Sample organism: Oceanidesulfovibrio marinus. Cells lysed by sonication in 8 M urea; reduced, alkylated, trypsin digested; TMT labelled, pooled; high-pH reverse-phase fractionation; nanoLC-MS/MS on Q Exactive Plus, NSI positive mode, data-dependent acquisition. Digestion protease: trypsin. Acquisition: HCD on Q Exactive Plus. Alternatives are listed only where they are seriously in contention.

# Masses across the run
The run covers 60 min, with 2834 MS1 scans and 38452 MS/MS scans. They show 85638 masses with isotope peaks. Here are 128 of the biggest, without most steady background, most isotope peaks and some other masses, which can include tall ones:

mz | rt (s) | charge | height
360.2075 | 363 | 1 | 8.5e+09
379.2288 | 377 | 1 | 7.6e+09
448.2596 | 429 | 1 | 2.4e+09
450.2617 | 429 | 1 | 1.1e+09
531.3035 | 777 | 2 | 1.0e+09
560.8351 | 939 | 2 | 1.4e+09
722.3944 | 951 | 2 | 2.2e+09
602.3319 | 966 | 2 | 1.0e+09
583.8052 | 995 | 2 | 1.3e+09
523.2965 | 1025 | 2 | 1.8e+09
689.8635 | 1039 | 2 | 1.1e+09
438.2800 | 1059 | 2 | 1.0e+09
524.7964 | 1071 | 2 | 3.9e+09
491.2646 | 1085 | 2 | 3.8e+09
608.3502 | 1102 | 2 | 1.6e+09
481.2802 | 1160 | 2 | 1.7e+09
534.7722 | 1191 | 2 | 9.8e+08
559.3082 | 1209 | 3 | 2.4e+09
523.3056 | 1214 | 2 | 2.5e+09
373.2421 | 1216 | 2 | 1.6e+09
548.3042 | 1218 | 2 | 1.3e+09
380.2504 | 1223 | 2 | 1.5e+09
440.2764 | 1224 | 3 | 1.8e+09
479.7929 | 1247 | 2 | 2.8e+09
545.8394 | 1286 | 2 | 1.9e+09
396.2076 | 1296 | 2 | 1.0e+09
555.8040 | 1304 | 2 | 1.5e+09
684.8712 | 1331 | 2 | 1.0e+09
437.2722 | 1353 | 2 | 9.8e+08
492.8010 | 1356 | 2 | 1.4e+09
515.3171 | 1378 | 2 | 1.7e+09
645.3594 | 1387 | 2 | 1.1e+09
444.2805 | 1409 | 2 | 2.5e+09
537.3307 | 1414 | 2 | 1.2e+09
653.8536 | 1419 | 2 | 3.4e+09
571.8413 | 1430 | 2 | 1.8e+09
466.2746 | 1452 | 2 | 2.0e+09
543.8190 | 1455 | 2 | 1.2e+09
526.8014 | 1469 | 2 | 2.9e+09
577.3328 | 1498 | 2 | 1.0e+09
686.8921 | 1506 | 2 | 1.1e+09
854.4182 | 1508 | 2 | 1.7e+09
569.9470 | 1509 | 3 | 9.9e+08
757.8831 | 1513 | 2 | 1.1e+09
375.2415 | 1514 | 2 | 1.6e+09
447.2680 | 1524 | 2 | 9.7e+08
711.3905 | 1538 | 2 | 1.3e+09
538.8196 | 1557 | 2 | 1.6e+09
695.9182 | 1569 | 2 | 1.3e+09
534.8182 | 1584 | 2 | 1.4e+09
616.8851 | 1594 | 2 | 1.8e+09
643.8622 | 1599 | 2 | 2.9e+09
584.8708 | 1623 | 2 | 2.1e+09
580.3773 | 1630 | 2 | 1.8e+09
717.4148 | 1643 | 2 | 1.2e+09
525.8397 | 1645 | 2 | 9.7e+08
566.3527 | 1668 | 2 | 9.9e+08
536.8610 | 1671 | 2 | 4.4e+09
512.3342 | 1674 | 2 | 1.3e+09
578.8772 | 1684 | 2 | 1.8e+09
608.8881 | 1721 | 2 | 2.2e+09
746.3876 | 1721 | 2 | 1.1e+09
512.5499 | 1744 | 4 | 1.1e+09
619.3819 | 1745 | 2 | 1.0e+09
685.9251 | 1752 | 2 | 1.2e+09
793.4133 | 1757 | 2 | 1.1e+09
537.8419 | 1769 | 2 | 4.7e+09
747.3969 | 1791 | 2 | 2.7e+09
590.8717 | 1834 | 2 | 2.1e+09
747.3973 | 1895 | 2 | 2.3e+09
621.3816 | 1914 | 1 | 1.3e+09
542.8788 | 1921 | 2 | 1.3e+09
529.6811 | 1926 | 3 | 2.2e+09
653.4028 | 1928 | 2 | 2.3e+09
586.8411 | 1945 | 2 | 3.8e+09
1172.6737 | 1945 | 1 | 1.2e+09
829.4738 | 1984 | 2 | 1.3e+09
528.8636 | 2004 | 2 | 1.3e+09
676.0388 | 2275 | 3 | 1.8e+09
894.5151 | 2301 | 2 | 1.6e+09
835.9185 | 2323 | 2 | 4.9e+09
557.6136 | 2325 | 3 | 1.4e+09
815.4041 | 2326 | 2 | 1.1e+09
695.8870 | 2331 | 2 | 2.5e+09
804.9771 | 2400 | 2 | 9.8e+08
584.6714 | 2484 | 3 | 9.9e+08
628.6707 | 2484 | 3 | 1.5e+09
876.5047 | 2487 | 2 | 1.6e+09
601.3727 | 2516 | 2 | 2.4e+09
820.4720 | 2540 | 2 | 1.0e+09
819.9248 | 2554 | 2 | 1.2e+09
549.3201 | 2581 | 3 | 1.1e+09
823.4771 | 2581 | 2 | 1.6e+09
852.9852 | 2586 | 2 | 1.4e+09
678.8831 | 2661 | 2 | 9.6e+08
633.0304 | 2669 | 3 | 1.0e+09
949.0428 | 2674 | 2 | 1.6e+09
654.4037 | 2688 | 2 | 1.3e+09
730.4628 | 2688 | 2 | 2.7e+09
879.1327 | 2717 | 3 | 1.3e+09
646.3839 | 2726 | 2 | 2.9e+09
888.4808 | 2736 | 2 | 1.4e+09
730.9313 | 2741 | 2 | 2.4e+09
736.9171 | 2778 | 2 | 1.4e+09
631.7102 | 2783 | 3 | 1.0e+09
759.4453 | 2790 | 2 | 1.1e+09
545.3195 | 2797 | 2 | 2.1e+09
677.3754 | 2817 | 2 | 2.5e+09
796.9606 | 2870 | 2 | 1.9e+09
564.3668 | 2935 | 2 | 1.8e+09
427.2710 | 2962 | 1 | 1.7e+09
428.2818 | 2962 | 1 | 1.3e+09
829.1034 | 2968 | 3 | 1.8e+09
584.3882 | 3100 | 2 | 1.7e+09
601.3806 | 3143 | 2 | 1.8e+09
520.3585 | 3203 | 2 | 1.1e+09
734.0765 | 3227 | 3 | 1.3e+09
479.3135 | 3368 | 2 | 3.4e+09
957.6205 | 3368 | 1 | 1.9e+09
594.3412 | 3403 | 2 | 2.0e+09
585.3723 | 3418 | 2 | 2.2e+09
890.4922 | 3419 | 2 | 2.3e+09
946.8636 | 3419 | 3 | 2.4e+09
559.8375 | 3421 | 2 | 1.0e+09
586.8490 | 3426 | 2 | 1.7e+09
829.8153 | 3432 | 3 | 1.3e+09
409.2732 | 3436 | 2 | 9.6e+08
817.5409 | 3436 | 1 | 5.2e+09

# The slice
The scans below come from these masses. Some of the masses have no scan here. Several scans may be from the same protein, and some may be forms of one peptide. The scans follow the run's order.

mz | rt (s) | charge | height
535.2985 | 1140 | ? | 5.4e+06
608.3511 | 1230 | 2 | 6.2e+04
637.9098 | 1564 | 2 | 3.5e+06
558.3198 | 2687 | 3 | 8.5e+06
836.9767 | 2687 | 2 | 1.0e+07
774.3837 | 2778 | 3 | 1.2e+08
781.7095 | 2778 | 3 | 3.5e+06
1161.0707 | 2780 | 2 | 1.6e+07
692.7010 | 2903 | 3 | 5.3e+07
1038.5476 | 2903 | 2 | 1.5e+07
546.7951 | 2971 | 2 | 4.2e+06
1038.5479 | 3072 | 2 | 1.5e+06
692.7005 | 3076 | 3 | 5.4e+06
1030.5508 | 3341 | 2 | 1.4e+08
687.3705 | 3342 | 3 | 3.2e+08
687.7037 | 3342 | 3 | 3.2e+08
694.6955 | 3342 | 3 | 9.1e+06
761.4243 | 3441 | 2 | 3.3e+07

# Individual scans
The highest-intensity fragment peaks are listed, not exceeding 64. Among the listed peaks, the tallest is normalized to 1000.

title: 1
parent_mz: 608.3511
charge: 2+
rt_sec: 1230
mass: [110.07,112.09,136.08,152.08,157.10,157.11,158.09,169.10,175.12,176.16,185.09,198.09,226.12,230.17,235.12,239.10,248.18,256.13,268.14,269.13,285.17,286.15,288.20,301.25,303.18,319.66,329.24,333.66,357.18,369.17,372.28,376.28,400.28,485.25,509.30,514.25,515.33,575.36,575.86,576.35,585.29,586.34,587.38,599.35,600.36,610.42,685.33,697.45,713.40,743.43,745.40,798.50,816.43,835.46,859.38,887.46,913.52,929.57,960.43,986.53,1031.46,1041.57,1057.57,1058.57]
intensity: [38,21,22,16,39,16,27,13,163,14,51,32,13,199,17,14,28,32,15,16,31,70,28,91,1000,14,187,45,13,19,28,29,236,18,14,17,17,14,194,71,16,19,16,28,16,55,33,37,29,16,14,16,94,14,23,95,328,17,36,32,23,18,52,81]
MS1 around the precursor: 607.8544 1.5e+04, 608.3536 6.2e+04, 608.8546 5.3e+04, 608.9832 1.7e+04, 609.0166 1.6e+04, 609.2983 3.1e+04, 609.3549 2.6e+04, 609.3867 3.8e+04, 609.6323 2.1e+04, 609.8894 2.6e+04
Putative peptide: [TMT6plex]-VAPLSTDQR - high, 99%
Source protein: GAF domain-containing protein (DQK91_11215, A0A6P1ZK94)
Fragment annotation: 112.09 (R-NH3 immonium) | 157.11 (y1-H2O) | 158.09 (y1-NH3) | 169.10 (internal AP) | 175.12 (y1) | 230.17 (tag ion) | 285.17 (y2-H2O) | 286.15 (y2-NH3) | 301.25 (a1) | 303.18 (y2) | 329.24 (b1) | 372.28 (a2) | 400.28 (b2) | 514.25 (internal PLSTD) | 599.35 (prec-H2O++) | 610.42 (b4) | 697.45 (b5) | 798.50 (b6) | 816.43 (y7) | 887.46 (y8) | 913.52 (b7)

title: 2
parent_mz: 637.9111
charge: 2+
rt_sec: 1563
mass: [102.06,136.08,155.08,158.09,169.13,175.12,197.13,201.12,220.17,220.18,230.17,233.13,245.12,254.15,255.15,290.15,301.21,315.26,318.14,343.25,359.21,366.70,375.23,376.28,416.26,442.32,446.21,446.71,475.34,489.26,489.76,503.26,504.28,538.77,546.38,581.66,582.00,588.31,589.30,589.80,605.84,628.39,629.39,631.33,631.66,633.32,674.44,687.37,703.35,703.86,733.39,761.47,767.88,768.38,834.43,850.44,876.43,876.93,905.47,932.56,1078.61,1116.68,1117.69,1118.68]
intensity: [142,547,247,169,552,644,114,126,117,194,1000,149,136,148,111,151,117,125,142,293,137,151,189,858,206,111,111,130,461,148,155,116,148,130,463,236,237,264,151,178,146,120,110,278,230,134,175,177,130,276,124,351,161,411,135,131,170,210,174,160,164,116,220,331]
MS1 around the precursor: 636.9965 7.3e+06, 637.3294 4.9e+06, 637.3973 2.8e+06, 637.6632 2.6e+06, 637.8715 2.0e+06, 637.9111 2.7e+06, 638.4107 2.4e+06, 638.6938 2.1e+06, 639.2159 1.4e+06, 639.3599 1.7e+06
Putative peptide: [TMT6plex]-IVEQTVK[TMT6plex] - very low, 25%; alternatively [TMT6plex]-IVETARK[TMT6plex] - very low, 20%; alternatively other - low, 55%
More than one peptide fits the precursor and some of the fragments.
Source protein: GAF domain-containing protein (DQK91_11215, A0A6P1ZK94), if the peptide is right
Fragment annotation (first sequence): 102.06 (E immonium) | 230.17 (tag ion) | 315.26 (a1) | 343.25 (b1) | 376.28 (y1) | 442.32 (b2) | 475.34 (y2) | 629.39 (prec-NH3++) | 932.56 (y6)

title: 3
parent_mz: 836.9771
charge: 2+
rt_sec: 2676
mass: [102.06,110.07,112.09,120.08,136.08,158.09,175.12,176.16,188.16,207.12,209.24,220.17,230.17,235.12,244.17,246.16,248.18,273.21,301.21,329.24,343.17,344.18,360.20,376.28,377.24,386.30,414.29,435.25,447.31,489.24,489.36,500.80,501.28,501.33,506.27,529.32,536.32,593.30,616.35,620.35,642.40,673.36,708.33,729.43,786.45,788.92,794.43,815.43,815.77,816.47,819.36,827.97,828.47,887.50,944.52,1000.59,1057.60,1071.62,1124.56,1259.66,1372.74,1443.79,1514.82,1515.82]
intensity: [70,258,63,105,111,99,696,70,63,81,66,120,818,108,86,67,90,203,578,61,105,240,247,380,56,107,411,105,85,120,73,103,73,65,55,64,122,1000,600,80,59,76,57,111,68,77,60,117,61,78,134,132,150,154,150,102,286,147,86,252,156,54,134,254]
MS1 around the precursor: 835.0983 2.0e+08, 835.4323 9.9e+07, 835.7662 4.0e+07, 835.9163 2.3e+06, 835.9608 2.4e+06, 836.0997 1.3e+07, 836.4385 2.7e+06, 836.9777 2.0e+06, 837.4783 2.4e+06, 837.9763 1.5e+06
Putative peptide: [TMT6plex]-AISDISALAIENAR - high, 99%
Source protein: GAF domain-containing protein (DQK91_11215, A0A6P1ZK94)
Fragment annotation: 102.06 (E immonium) | 112.09 (R-NH3 immonium) | 158.09 (y1-NH3) | 175.12 (y1) | 230.17 (tag ion) | 246.16 (y2) | 273.21 (a1) | 301.21 (b1) | 343.17 (y3-NH3) | 360.20 (y3) | 386.30 (a2) | 414.29 (b2) | 489.24 (y4) | 616.35 (b4) | 673.36 (y6) | 729.43 (b5) | 786.45 (y7) | 816.47 (b6) | 827.97 (prec-H2O++) | 828.47 (prec-NH3++) | 887.50 (b7) | 944.52 (y9) | 1000.59 (b8) | 1057.60 (y10) | 1071.62 (b9) | 1259.66 (y12) | 1372.74 (y13)

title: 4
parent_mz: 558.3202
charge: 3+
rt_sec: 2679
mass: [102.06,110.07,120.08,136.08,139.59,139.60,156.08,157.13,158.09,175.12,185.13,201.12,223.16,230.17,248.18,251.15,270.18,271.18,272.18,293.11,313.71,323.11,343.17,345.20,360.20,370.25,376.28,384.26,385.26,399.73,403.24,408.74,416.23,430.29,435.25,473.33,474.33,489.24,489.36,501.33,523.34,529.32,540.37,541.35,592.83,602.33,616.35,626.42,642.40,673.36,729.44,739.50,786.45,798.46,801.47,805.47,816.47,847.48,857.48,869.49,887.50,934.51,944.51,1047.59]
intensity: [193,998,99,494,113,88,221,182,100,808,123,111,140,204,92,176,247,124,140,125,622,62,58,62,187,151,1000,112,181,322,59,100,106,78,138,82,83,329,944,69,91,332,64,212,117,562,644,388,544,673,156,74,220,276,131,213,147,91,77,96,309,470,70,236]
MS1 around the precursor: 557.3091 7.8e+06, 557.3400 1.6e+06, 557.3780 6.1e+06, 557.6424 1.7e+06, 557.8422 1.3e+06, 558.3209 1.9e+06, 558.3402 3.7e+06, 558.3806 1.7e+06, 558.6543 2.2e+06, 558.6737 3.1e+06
Same neutral mass as scan 3, in a different charge state and at about the same time. Shared peaks include that scan's b6, b7, y1, y3, y4, y6, y7 and y9.
Putative peptide: [TMT6plex]-AISDISALAIENAR - high, 99%
Source protein: GAF domain-containing protein (DQK91_11215, A0A6P1ZK94)
Fragment annotation: 102.06 (E immonium) | 158.09 (y1-NH3) | 175.12 (y1) | 230.17 (tag ion) | 343.17 (y3-NH3) | 360.20 (y3) | 473.33 (a3) | 489.24 (y4) | 501.33 (b3) | 602.33 (y5) | 616.35 (b4) | 673.36 (y6) | 729.44 (b5) | 786.45 (y7) | 798.46 (b6-H2O) | 816.47 (b6) | 857.48 (y8) | 869.49 (b7-H2O) | 887.50 (b7) | 944.51 (y9)

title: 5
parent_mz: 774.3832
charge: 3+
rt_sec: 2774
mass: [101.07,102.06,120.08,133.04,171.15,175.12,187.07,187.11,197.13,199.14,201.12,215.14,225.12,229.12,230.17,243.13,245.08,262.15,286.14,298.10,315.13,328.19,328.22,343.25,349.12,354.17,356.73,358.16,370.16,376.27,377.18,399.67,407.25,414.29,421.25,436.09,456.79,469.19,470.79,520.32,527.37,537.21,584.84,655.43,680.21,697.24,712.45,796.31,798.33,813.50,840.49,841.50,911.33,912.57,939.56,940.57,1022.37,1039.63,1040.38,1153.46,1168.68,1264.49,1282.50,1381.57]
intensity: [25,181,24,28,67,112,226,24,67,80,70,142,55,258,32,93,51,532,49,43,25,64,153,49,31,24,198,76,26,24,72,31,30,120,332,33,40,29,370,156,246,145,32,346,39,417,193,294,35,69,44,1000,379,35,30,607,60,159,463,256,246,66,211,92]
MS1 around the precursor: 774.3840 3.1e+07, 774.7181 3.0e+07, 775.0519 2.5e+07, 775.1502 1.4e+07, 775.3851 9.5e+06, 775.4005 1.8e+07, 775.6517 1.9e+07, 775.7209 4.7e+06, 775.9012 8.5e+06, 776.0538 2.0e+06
Putative peptide: [TMT6plex]-LALQGEVVEIEDVC[Carbamidomethyl]C[Carbamidomethyl]DSR - high, 99%
Source protein: GAF domain-containing protein (DQK91_11215, A0A6P1ZK94)
Fragment annotation: 101.07 (Q immonium) | 102.06 (E immonium) | 133.04 (C(cam) immonium) | 171.15 (internal VV-CO) | 175.12 (y1) | 187.07 (internal GE) | 199.14 (internal VV) | 201.12 (internal EV-CO) | 215.14 (internal EI-CO) | 225.12 (internal EI-H2O) | 229.12 (internal EV) | 230.17 (tag ion) | 243.13 (internal EI) | 245.08 (internal ED) | 262.15 (y2) | 286.14 (internal GEV) | 315.13 (internal QGE) | 328.19 (internal EVV) | 343.25 (b1) | 349.12 (y5++) | 358.16 (internal IED) | 377.18 (y3) | 414.29 (b2) | 436.09 (internal C[Carbamidomethyl]C[Carbamidomethyl]D) | 527.37 (b3) | 537.21 (y4) | 655.43 (b4) | 680.21 (y5-NH3) | 697.24 (y5) | 712.45 (b5) | 796.31 (y6) | 813.50 (a6) | 841.50 (b6) | 911.33 (y7) | 912.57 (a7) | 940.57 (b7) | 1022.37 (y8-H2O) | 1039.63 (b8) | 1040.38 (y8) | 1153.46 (y9) | 1168.68 (b9) | 1264.49 (y10-H2O) | 1282.50 (y10) | 1381.57 (y11)

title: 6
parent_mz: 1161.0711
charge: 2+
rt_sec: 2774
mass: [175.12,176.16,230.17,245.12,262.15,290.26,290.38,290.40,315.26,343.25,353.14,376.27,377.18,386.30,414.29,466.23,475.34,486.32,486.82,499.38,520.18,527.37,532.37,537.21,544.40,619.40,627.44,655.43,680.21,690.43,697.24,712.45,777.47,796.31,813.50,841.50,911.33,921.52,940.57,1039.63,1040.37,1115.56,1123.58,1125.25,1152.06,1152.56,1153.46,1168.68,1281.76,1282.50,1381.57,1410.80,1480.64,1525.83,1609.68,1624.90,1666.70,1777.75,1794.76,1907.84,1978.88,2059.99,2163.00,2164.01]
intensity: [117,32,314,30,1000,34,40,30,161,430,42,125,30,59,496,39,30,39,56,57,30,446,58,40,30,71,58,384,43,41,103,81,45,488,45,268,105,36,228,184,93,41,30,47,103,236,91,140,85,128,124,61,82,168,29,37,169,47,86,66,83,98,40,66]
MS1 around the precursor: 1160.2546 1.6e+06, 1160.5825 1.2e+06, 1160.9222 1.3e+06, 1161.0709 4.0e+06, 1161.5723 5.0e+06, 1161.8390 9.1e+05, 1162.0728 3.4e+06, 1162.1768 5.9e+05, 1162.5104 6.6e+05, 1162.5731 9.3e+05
The same neutral mass as scan 5, in a different charge state and at about the same time. The peaks in common include scan 5's y4, y5, y6, y7, y8, y9, y10 and y11.
Putative peptide: [TMT6plex]-LALQGEVVEIEDVC[Carbamidomethyl]C[Carbamidomethyl]DSR - high, 99%
Source protein: GAF domain-containing protein (DQK91_11215, A0A6P1ZK94)
Fragment annotation: 175.12 (y1) | 230.17 (tag ion) | 245.12 (y2-NH3) | 262.15 (y2) | 315.26 (a1) | 343.25 (b1) | 377.18 (y3) | 386.30 (a2) | 414.29 (b2) | 499.38 (a3) | 520.18 (y4-NH3) | 527.37 (b3) | 537.21 (y4) | 627.44 (a4) | 655.43 (b4) | 680.21 (y5-NH3) | 697.24 (y5) | 712.45 (b5) | 796.31 (y6) | 813.50 (a6) | 841.50 (b6) | 911.33 (y7) | 940.57 (b7) | 1039.63 (b8) | 1040.37 (y8) | 1152.06 (prec-H2O++) | 1152.56 (prec-NH3++) | 1153.46 (y9) | 1168.68 (b9) | 1281.76 (b10) | 1282.50 (y10) | 1381.57 (y11) | 1410.80 (b11) | 1480.64 (y12) | 1525.83 (b12) | 1609.68 (y13) | 1624.90 (b13) | 1666.70 (y14) | 1777.75 (y15-NH3) | 1794.76 (y15) | 1907.84 (y16) | 1978.88 (y17) | 2059.99 (b16)

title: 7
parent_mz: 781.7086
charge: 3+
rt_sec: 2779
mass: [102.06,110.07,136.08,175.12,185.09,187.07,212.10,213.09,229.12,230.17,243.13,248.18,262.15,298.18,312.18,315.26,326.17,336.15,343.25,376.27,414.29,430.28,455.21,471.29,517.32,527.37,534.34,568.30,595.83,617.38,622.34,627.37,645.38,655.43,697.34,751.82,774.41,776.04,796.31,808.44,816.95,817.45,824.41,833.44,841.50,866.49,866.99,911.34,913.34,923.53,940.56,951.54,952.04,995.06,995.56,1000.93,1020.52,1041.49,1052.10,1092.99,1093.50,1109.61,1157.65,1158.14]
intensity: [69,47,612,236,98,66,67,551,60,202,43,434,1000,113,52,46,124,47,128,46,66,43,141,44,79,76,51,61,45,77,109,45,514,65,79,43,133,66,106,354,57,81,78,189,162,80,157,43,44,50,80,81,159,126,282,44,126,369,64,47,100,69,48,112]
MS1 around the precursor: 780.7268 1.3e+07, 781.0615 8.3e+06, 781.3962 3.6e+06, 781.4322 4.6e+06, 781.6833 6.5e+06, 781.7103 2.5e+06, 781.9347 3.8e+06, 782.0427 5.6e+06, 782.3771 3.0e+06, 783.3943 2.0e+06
Compared with scan 5, the neutral mass is about 21.98 Da heavier. Shared peaks include scan 5's b3, b4, b6, b7, y1, y2, y6 and y7.
Putative peptide: [TMT6plex]-LALQGEVVEIEDVC[Carbamidomethyl]C[Carbamidomethyl]DSR and a sodium ion in place of a proton (+21.982 Da), position not fixed by the fragments - fairly high, 90%
Source protein: GAF domain-containing protein (DQK91_11215, A0A6P1ZK94)
Fragment annotation: 102.06 (E immonium) | 175.12 (y1) | 230.17 (tag ion) | 262.15 (y2) | 315.26 (a1) | 343.25 (b1) | 414.29 (b2) | 527.37 (b3) | 655.43 (b4) | 751.82 (y12++) | 776.04 (prec-NH3+++) | 796.31 (y6) | 841.50 (b6) | 911.34 (y7) | 923.53 (b7-NH3) | 940.56 (b7) | 1000.93 (y17++)

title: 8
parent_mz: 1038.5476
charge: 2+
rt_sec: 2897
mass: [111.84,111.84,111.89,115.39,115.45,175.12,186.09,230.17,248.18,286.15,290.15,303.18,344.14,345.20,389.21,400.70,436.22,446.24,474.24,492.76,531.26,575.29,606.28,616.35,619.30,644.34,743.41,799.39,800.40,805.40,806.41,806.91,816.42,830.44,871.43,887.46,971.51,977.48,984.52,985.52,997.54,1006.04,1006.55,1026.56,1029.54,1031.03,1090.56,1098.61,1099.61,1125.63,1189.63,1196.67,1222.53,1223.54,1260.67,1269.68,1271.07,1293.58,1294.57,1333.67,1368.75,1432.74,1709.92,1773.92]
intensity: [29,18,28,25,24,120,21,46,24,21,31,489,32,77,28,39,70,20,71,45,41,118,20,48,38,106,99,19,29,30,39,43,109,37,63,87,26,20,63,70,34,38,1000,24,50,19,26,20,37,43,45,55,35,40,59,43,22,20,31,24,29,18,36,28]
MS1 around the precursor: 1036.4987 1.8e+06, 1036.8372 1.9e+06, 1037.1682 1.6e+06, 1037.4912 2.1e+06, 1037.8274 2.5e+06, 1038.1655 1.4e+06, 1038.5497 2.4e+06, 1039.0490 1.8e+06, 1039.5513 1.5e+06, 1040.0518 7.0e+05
Against scan 1, this peptide measures about 860.39 Da heavier. The peaks in common include scan 1's y1, y2, y7 and y8. Moved by the same mass: scan 1's b1 to 1189.63 (b9 here), b2 to 1260.67 (b10 here), b7 to 1773.92 (b15 here).
Putative peptide: [TMT6plex]-DEGIVSM[Oxidation]LVAPLSTDQR - high, 99%
Source protein: GAF domain-containing protein (DQK91_11215, A0A6P1ZK94)
Fragment annotation: 175.12 (y1) | 230.17 (tag ion) | 286.15 (y2-NH3) | 303.18 (y2) | 345.20 (b1) | 446.24 (a2) | 474.24 (b2) | 531.26 (b3) | 606.28 (y5) | 616.35 (a4) | 644.34 (b4) | 743.41 (b5) | 799.39 (y7-NH3) | 816.42 (y7) | 830.44 (b6) | 887.46 (y8) | 977.48 (b7) | 1006.55 (prec-CH4SO++) | 1026.56 (b8-CH4SO) | 1029.54 (prec-H2O++) | 1090.56 (b8) | 1099.61 (y10) | 1125.63 (b9-CH4SO) | 1189.63 (b9) | 1196.67 (b10-CH4SO) | 1260.67 (b10) | 1269.68 (y12-CH4SO) | 1333.67 (y12) | 1368.75 (y13-CH4SO) | 1432.74 (y13) | 1709.92 (b15-CH4SO) | 1773.92 (b15)

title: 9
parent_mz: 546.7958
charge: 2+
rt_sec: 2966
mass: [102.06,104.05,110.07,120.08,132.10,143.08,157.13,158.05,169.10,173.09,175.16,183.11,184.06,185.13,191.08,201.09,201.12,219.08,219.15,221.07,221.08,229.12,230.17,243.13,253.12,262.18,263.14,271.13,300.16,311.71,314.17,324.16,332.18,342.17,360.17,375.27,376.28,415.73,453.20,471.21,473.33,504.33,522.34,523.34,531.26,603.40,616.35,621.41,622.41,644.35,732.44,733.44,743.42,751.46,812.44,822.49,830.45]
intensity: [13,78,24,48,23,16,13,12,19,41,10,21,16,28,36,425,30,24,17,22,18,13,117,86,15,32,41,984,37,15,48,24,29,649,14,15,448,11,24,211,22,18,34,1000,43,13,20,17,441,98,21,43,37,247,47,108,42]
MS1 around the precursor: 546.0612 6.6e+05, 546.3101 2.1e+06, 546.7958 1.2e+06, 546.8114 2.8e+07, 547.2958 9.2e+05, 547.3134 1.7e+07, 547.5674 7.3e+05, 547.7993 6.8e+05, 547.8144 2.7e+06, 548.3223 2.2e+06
Against scan 8, the neutral mass is about 983.50 Da lighter. Recurring here: that scan's b3, b4, b5 and b6.
Putative peptide: [TMT6plex]-DEGIVSML - medium, 75%; alternatively other - very low, 25%
Source protein: GAF domain-containing protein (DQK91_11215, A0A6P1ZK94), if the peptide is right
Fragment annotation: 102.06 (E immonium) | 104.05 (M immonium) | 132.10 (y1) | 230.17 (tag ion) | 263.14 (y2) | 531.26 (b3) | 616.35 (a4) | 644.35 (b4) | 743.42 (b5) | 812.44 (b6-H2O) | 830.45 (b6)

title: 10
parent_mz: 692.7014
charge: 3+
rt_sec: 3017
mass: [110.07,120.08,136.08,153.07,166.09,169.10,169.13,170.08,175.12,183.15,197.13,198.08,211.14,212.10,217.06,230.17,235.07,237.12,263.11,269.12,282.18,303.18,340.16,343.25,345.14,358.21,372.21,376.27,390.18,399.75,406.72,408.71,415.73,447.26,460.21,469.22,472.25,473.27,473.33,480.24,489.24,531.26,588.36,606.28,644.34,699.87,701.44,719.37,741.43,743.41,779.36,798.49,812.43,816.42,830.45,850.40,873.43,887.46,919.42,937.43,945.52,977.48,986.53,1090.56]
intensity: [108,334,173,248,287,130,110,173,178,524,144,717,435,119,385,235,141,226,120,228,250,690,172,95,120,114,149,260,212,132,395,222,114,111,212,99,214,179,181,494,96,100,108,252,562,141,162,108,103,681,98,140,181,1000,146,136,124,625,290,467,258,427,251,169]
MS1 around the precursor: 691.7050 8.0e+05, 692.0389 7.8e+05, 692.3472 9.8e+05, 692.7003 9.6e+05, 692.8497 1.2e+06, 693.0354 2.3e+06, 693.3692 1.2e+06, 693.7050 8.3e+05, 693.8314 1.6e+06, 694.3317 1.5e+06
The same neutral mass as scan 8, at another charge, but 2 min later. Shared peaks include that scan's b6, b7, b8, y1, y2, y5, y7 and y8.
Putative peptide: [TMT6plex]-DEGIVSM[Oxidation]LVAPLSTDQR - high, 99%
Source protein: GAF domain-containing protein (DQK91_11215, A0A6P1ZK94)
Fragment annotation: 175.12 (y1) | 230.17 (tag ion) | 282.18 (internal APL) | 303.18 (y2) | 345.14 (internal TDQ) | 408.71 (y7++) | 531.26 (b3) | 606.28 (y5) | 644.34 (b4) | 719.37 (y6) | 743.41 (b5) | 812.43 (b6-H2O) | 816.42 (y7) | 830.45 (b6) | 887.46 (y8) | 977.48 (b7) | 986.53 (y9) | 1090.56 (b8)

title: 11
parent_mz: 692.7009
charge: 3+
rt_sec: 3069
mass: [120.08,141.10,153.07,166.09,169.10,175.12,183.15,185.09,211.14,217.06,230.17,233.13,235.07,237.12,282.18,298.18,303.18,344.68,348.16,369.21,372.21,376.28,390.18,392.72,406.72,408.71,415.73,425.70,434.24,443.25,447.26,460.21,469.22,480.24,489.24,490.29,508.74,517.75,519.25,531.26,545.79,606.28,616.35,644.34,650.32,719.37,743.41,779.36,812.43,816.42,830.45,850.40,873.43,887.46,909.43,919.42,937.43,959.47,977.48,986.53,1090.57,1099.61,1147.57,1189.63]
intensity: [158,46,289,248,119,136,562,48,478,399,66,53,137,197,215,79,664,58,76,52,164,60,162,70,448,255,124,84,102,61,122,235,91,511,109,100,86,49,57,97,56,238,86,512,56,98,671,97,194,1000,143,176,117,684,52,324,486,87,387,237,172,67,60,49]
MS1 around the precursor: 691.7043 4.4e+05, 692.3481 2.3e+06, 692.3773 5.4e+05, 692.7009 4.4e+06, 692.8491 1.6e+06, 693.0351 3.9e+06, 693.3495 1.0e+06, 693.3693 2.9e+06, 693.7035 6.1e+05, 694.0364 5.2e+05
The same neutral mass as scan 8, in a different charge state, but 3 min later. The peaks in common include that scan's b8, b9, y1, y2, y5, y7, y8 and y10.
Putative peptide: [TMT6plex]-DEGIVSM[Oxidation]LVAPLSTDQR - high, 99%
Source protein: GAF domain-containing protein (DQK91_11215, A0A6P1ZK94)
Fragment annotation: 141.10 (internal AP-CO) | 169.10 (internal AP) | 175.12 (y1) | 183.15 (internal PL-CO) | 211.14 (internal PL) | 217.06 (internal SM[Oxidation]-H2O) | 230.17 (tag ion) | 235.07 (internal SM[Oxidation]) | 282.18 (internal APL) | 298.18 (internal PLS) | 303.18 (y2) | 348.16 (internal SM[Oxidation]L) | 369.21 (internal APLS) | 408.71 (y7++) | 519.25 (y4) | 531.26 (b3) | 606.28 (y5) | 616.35 (a4) | 644.34 (b4) | 719.37 (y6) | 743.41 (b5) | 812.43 (b6-H2O) | 816.42 (y7) | 830.45 (b6) | 887.46 (y8) | 959.47 (b7-H2O) | 977.48 (b7) | 986.53 (y9) | 1090.57 (b8) | 1099.61 (y10) | 1189.63 (b9)

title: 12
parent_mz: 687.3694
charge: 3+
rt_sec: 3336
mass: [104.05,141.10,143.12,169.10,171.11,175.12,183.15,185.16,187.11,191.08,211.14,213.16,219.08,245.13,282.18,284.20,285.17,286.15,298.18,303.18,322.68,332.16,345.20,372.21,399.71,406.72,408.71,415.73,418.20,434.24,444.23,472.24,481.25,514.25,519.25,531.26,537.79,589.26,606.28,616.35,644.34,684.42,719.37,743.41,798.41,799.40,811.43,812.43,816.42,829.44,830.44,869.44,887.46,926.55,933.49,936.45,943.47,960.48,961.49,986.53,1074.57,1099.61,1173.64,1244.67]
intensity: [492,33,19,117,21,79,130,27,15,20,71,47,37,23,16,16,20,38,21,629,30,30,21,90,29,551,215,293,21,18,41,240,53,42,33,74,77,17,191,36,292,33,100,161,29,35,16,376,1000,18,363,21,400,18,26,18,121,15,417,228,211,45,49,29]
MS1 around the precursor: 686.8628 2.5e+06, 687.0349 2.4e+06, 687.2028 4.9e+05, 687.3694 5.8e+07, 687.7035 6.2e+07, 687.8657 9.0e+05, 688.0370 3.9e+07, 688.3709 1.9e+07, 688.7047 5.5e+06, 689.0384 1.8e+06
Compared with scan 8, the neutral mass is about 15.99 Da lighter. Recurring here: scan 8's b5, b6, y1, y2, y5, y7, y8 and y10. Shifted by that mass: scan 8's b7 to 961.49, b8 to 1074.57, b9 to 1173.64, b10 to 1244.67.
Putative peptide: [TMT6plex]-DEGIVSMLVAPLSTDQR - high, 99%
Source protein: GAF domain-containing protein (DQK91_11215, A0A6P1ZK94)
Fragment annotation: 104.05 (M immonium) | 141.10 (internal AP-CO) | 143.12 (internal GI-CO) | 169.10 (internal AP) | 171.11 (internal GI) | 175.12 (y1) | 183.15 (internal PL-CO) | 185.16 (internal IV-CO) | 187.11 (internal VS) | 191.08 (internal SM-CO) | 211.14 (internal PL) | 213.16 (internal IV) | 219.08 (internal SM) | 245.13 (internal ML) | 282.18 (internal APL) | 284.20 (internal LVA) | 285.17 (y2-H2O) | 286.15 (y2-NH3) | 298.18 (internal PLS) | 303.18 (y2) | 332.16 (internal SML) | 345.20 (b1) | 399.71 (y7-H2O++) | 408.71 (y7++) | 418.20 (y3) | 444.23 (y8++) | 514.25 (internal PLSTD) | 519.25 (y4) | 531.26 (b3) | 589.26 (y5-NH3) | 606.28 (y5) | 616.35 (a4) | 644.34 (b4) | 719.37 (y6) | 743.41 (b5) | 798.41 (y7-H2O) | 799.40 (y7-NH3) | 812.43 (b6-H2O) | 816.42 (y7) | 830.44 (b6) | 869.44 (y8-H2O) | 887.46 (y8) | 933.49 (a7) | 943.47 (b7-H2O) | 961.49 (b7) | 986.53 (y9) | 1074.57 (b8) | 1099.61 (y10) | 1173.64 (b9) | 1244.67 (b10)

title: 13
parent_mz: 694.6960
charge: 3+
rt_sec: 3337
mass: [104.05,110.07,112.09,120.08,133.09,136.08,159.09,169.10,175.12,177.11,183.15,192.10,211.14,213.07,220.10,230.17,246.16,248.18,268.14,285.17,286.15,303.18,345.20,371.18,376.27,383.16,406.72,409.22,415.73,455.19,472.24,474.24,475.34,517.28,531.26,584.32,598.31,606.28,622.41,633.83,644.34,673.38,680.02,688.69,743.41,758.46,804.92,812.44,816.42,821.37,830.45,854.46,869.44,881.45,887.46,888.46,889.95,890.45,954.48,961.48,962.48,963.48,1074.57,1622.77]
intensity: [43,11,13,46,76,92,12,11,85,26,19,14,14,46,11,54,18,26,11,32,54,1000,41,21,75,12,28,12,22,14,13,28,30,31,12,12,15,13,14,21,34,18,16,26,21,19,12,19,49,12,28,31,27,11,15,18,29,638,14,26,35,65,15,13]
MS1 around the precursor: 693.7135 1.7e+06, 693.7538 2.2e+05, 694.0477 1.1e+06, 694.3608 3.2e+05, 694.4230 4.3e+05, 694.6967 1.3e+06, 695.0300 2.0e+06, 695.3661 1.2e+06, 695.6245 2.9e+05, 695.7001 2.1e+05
Putative peptide: not identified

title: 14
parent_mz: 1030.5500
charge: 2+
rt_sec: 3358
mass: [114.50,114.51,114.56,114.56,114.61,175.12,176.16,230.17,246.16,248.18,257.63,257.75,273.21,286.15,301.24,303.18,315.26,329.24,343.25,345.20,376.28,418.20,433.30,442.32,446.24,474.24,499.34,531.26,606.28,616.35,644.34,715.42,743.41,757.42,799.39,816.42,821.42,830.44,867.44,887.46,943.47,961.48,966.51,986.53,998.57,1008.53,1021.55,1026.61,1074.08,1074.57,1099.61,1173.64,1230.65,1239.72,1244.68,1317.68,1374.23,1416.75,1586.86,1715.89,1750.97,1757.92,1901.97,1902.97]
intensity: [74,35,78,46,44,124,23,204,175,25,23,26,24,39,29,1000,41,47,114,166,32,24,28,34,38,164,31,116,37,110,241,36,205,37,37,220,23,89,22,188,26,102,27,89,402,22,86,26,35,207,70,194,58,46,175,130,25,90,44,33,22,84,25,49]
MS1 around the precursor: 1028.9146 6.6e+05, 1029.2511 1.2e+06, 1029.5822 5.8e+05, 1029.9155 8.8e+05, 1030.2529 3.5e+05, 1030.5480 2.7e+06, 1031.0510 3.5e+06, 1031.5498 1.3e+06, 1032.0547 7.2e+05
Same neutral mass as scan 12, at another charge and at about the same time. Shared peaks include that scan's y1, y2, y3, y5, y7, y8, y9 and y10.
Putative peptide: [TMT6plex]-DEGIVSMLVAPLSTDQR - high, 99%
Source protein: GAF domain-containing protein (DQK91_11215, A0A6P1ZK94)
Fragment annotation: 175.12 (y1) | 230.17 (tag ion) | 286.15 (y2-NH3) | 303.18 (y2) | 345.20 (b1) | 418.20 (y3) | 446.24 (a2) | 474.24 (b2) | 531.26 (b3) | 606.28 (y5) | 616.35 (a4) | 644.34 (b4) | 715.42 (a5) | 743.41 (b5) | 799.39 (y7-NH3) | 816.42 (y7) | 830.44 (b6) | 887.46 (y8) | 943.47 (b7-H2O) | 961.48 (b7) | 986.53 (y9) | 1021.55 (prec-H2O++) | 1074.57 (b8) | 1099.61 (y10) | 1173.64 (b9) | 1230.65 (y11) | 1244.68 (b10) | 1317.68 (y12) | 1416.75 (y13) | 1586.86 (y15) | 1715.89 (y16) | 1757.92 (b15)

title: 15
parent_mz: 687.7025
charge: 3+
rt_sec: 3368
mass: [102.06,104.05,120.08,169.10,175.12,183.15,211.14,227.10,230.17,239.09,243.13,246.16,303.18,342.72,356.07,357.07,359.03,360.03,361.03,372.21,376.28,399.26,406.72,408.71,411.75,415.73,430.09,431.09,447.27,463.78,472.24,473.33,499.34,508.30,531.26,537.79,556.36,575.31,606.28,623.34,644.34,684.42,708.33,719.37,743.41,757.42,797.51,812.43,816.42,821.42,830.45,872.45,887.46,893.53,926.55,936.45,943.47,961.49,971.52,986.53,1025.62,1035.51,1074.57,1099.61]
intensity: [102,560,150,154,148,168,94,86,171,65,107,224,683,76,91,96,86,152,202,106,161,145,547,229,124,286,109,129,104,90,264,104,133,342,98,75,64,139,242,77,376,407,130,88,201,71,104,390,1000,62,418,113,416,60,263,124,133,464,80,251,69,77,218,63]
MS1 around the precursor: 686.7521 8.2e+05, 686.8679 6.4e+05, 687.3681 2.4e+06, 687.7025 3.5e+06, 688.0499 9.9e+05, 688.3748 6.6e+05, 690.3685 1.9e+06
Putative peptide: [TMT6plex]-DEGIVSMLVAPLSTDQR picked at isotope +1 - high, 99%
Source protein: GAF domain-containing protein (DQK91_11215, A0A6P1ZK94)
Fragment annotation: 102.06 (E immonium) | 104.05 (M immonium) | 169.10 (internal AP) | 175.12 (y1) | 183.15 (internal PL-CO) | 211.14 (internal PL) | 230.17 (tag ion) | 303.18 (y2) | 408.71 (y7++) | 531.26 (b3) | 606.28 (y5) | 644.34 (b4) | 719.37 (y6) | 743.41 (b5) | 812.43 (b6-H2O) | 816.42 (y7) | 830.45 (b6) | 887.46 (y8) | 943.47 (b7-H2O) | 961.49 (b7) | 986.53 (y9) | 1074.57 (b8) | 1099.61 (y10)

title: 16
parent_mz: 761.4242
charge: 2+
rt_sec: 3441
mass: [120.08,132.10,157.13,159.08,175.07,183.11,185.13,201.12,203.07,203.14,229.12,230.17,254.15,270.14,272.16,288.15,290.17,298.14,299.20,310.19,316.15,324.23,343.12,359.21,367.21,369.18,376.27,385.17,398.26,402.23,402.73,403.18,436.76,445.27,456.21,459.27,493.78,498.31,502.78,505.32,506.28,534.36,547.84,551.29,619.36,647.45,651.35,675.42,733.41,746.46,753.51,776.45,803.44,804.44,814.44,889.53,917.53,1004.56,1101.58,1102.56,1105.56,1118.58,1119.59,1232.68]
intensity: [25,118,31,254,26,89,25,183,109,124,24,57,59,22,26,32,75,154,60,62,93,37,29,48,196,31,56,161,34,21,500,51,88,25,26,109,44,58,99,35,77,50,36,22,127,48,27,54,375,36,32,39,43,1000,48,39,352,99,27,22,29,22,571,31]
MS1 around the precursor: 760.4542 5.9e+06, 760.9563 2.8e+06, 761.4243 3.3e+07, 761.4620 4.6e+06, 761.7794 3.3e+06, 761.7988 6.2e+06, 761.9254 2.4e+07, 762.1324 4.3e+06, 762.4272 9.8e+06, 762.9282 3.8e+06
Putative peptide: [TMT6plex]-EFLNAISDISAL - high, 99%
Source protein: GAF domain-containing protein (DQK91_11215, A0A6P1ZK94)
Fragment annotation: 120.08 (F immonium) | 132.10 (y1) | 159.08 (internal SA) | 175.07 (internal SD-CO) | 183.11 (internal IS-H2O) | 185.13 (y2-H2O) | 201.12 (internal IS) | 203.07 (internal SD) | 203.14 (y2) | 229.12 (internal DI) | 230.17 (tag ion) | 272.16 (y3-H2O) | 290.17 (y3) | 298.14 (internal ISD-H2O) | 316.15 (internal ISD) | 359.21 (b1) | 403.18 (internal SDIS) | 506.28 (b2) | 619.36 (b3) | 733.41 (b4) | 776.45 (a5) | 804.44 (b5) | 889.53 (a6) | 917.53 (b6) | 1004.56 (b7) | 1101.58 (b8-H2O) | 1102.56 (b8-NH3) | 1119.59 (b8) | 1232.68 (b9)

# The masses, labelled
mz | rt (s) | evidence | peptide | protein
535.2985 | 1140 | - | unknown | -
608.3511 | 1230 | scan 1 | [TMT6plex]-VAPLSTDQR | GAF domain-containing protein (A0A6P1ZK94)
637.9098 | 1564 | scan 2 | [TMT6plex]-IVEQTVK[TMT6plex] (only a guess) | GAF domain-containing protein (A0A6P1ZK94), if the peptide is right
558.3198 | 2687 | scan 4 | [TMT6plex]-AISDISALAIENAR | GAF domain-containing protein (A0A6P1ZK94)
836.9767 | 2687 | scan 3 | [TMT6plex]-AISDISALAIENAR | GAF domain-containing protein (A0A6P1ZK94)
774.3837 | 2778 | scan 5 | [TMT6plex]-LALQGEVVEIEDVC[Carbamidomethyl]C[Carbamidomethyl]DSR | GAF domain-containing protein (A0A6P1ZK94)
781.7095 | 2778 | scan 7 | [TMT6plex]-LALQGEVVEIEDVC[Carbamidomethyl]C[Carbamidomethyl]DSR, carrying a sodium ion in place of a proton (+21.982 Da) at an undetermined site | GAF domain-containing protein (A0A6P1ZK94)
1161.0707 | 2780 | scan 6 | [TMT6plex]-LALQGEVVEIEDVC[Carbamidomethyl]C[Carbamidomethyl]DSR | GAF domain-containing protein (A0A6P1ZK94)
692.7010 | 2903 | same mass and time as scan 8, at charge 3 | [TMT6plex]-DEGIVSM[Oxidation]LVAPLSTDQR | GAF domain-containing protein (A0A6P1ZK94)
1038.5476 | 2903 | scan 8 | [TMT6plex]-DEGIVSM[Oxidation]LVAPLSTDQR | GAF domain-containing protein (A0A6P1ZK94)
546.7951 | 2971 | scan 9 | [TMT6plex]-DEGIVSML (uncertain) | GAF domain-containing protein (A0A6P1ZK94), if the peptide is right
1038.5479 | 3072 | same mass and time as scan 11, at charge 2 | [TMT6plex]-DEGIVSM[Oxidation]LVAPLSTDQR | GAF domain-containing protein (A0A6P1ZK94)
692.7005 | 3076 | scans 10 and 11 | [TMT6plex]-DEGIVSM[Oxidation]LVAPLSTDQR | GAF domain-containing protein (A0A6P1ZK94)
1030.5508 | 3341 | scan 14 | [TMT6plex]-DEGIVSMLVAPLSTDQR | GAF domain-containing protein (A0A6P1ZK94)
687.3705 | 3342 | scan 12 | [TMT6plex]-DEGIVSMLVAPLSTDQR | GAF domain-containing protein (A0A6P1ZK94)
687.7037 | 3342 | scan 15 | [TMT6plex]-DEGIVSMLVAPLSTDQR picked at isotope +1 | GAF domain-containing protein (A0A6P1ZK94)
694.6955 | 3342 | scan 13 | unknown | -
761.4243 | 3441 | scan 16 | [TMT6plex]-EFLNAISDISAL | GAF domain-containing protein (A0A6P1ZK94)

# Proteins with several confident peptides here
- Scans 1, 3, 4, 5, 6, 7, 8, 10, 11, 12, 14, 15 and 16: 5 peptides of GAF domain-containing protein (DQK91_11215, A0A6P1ZK94). These scans cover residues 84-101, 110-126 and 147-164 of its 186 residues. Scans 2 and 9 may belong here too.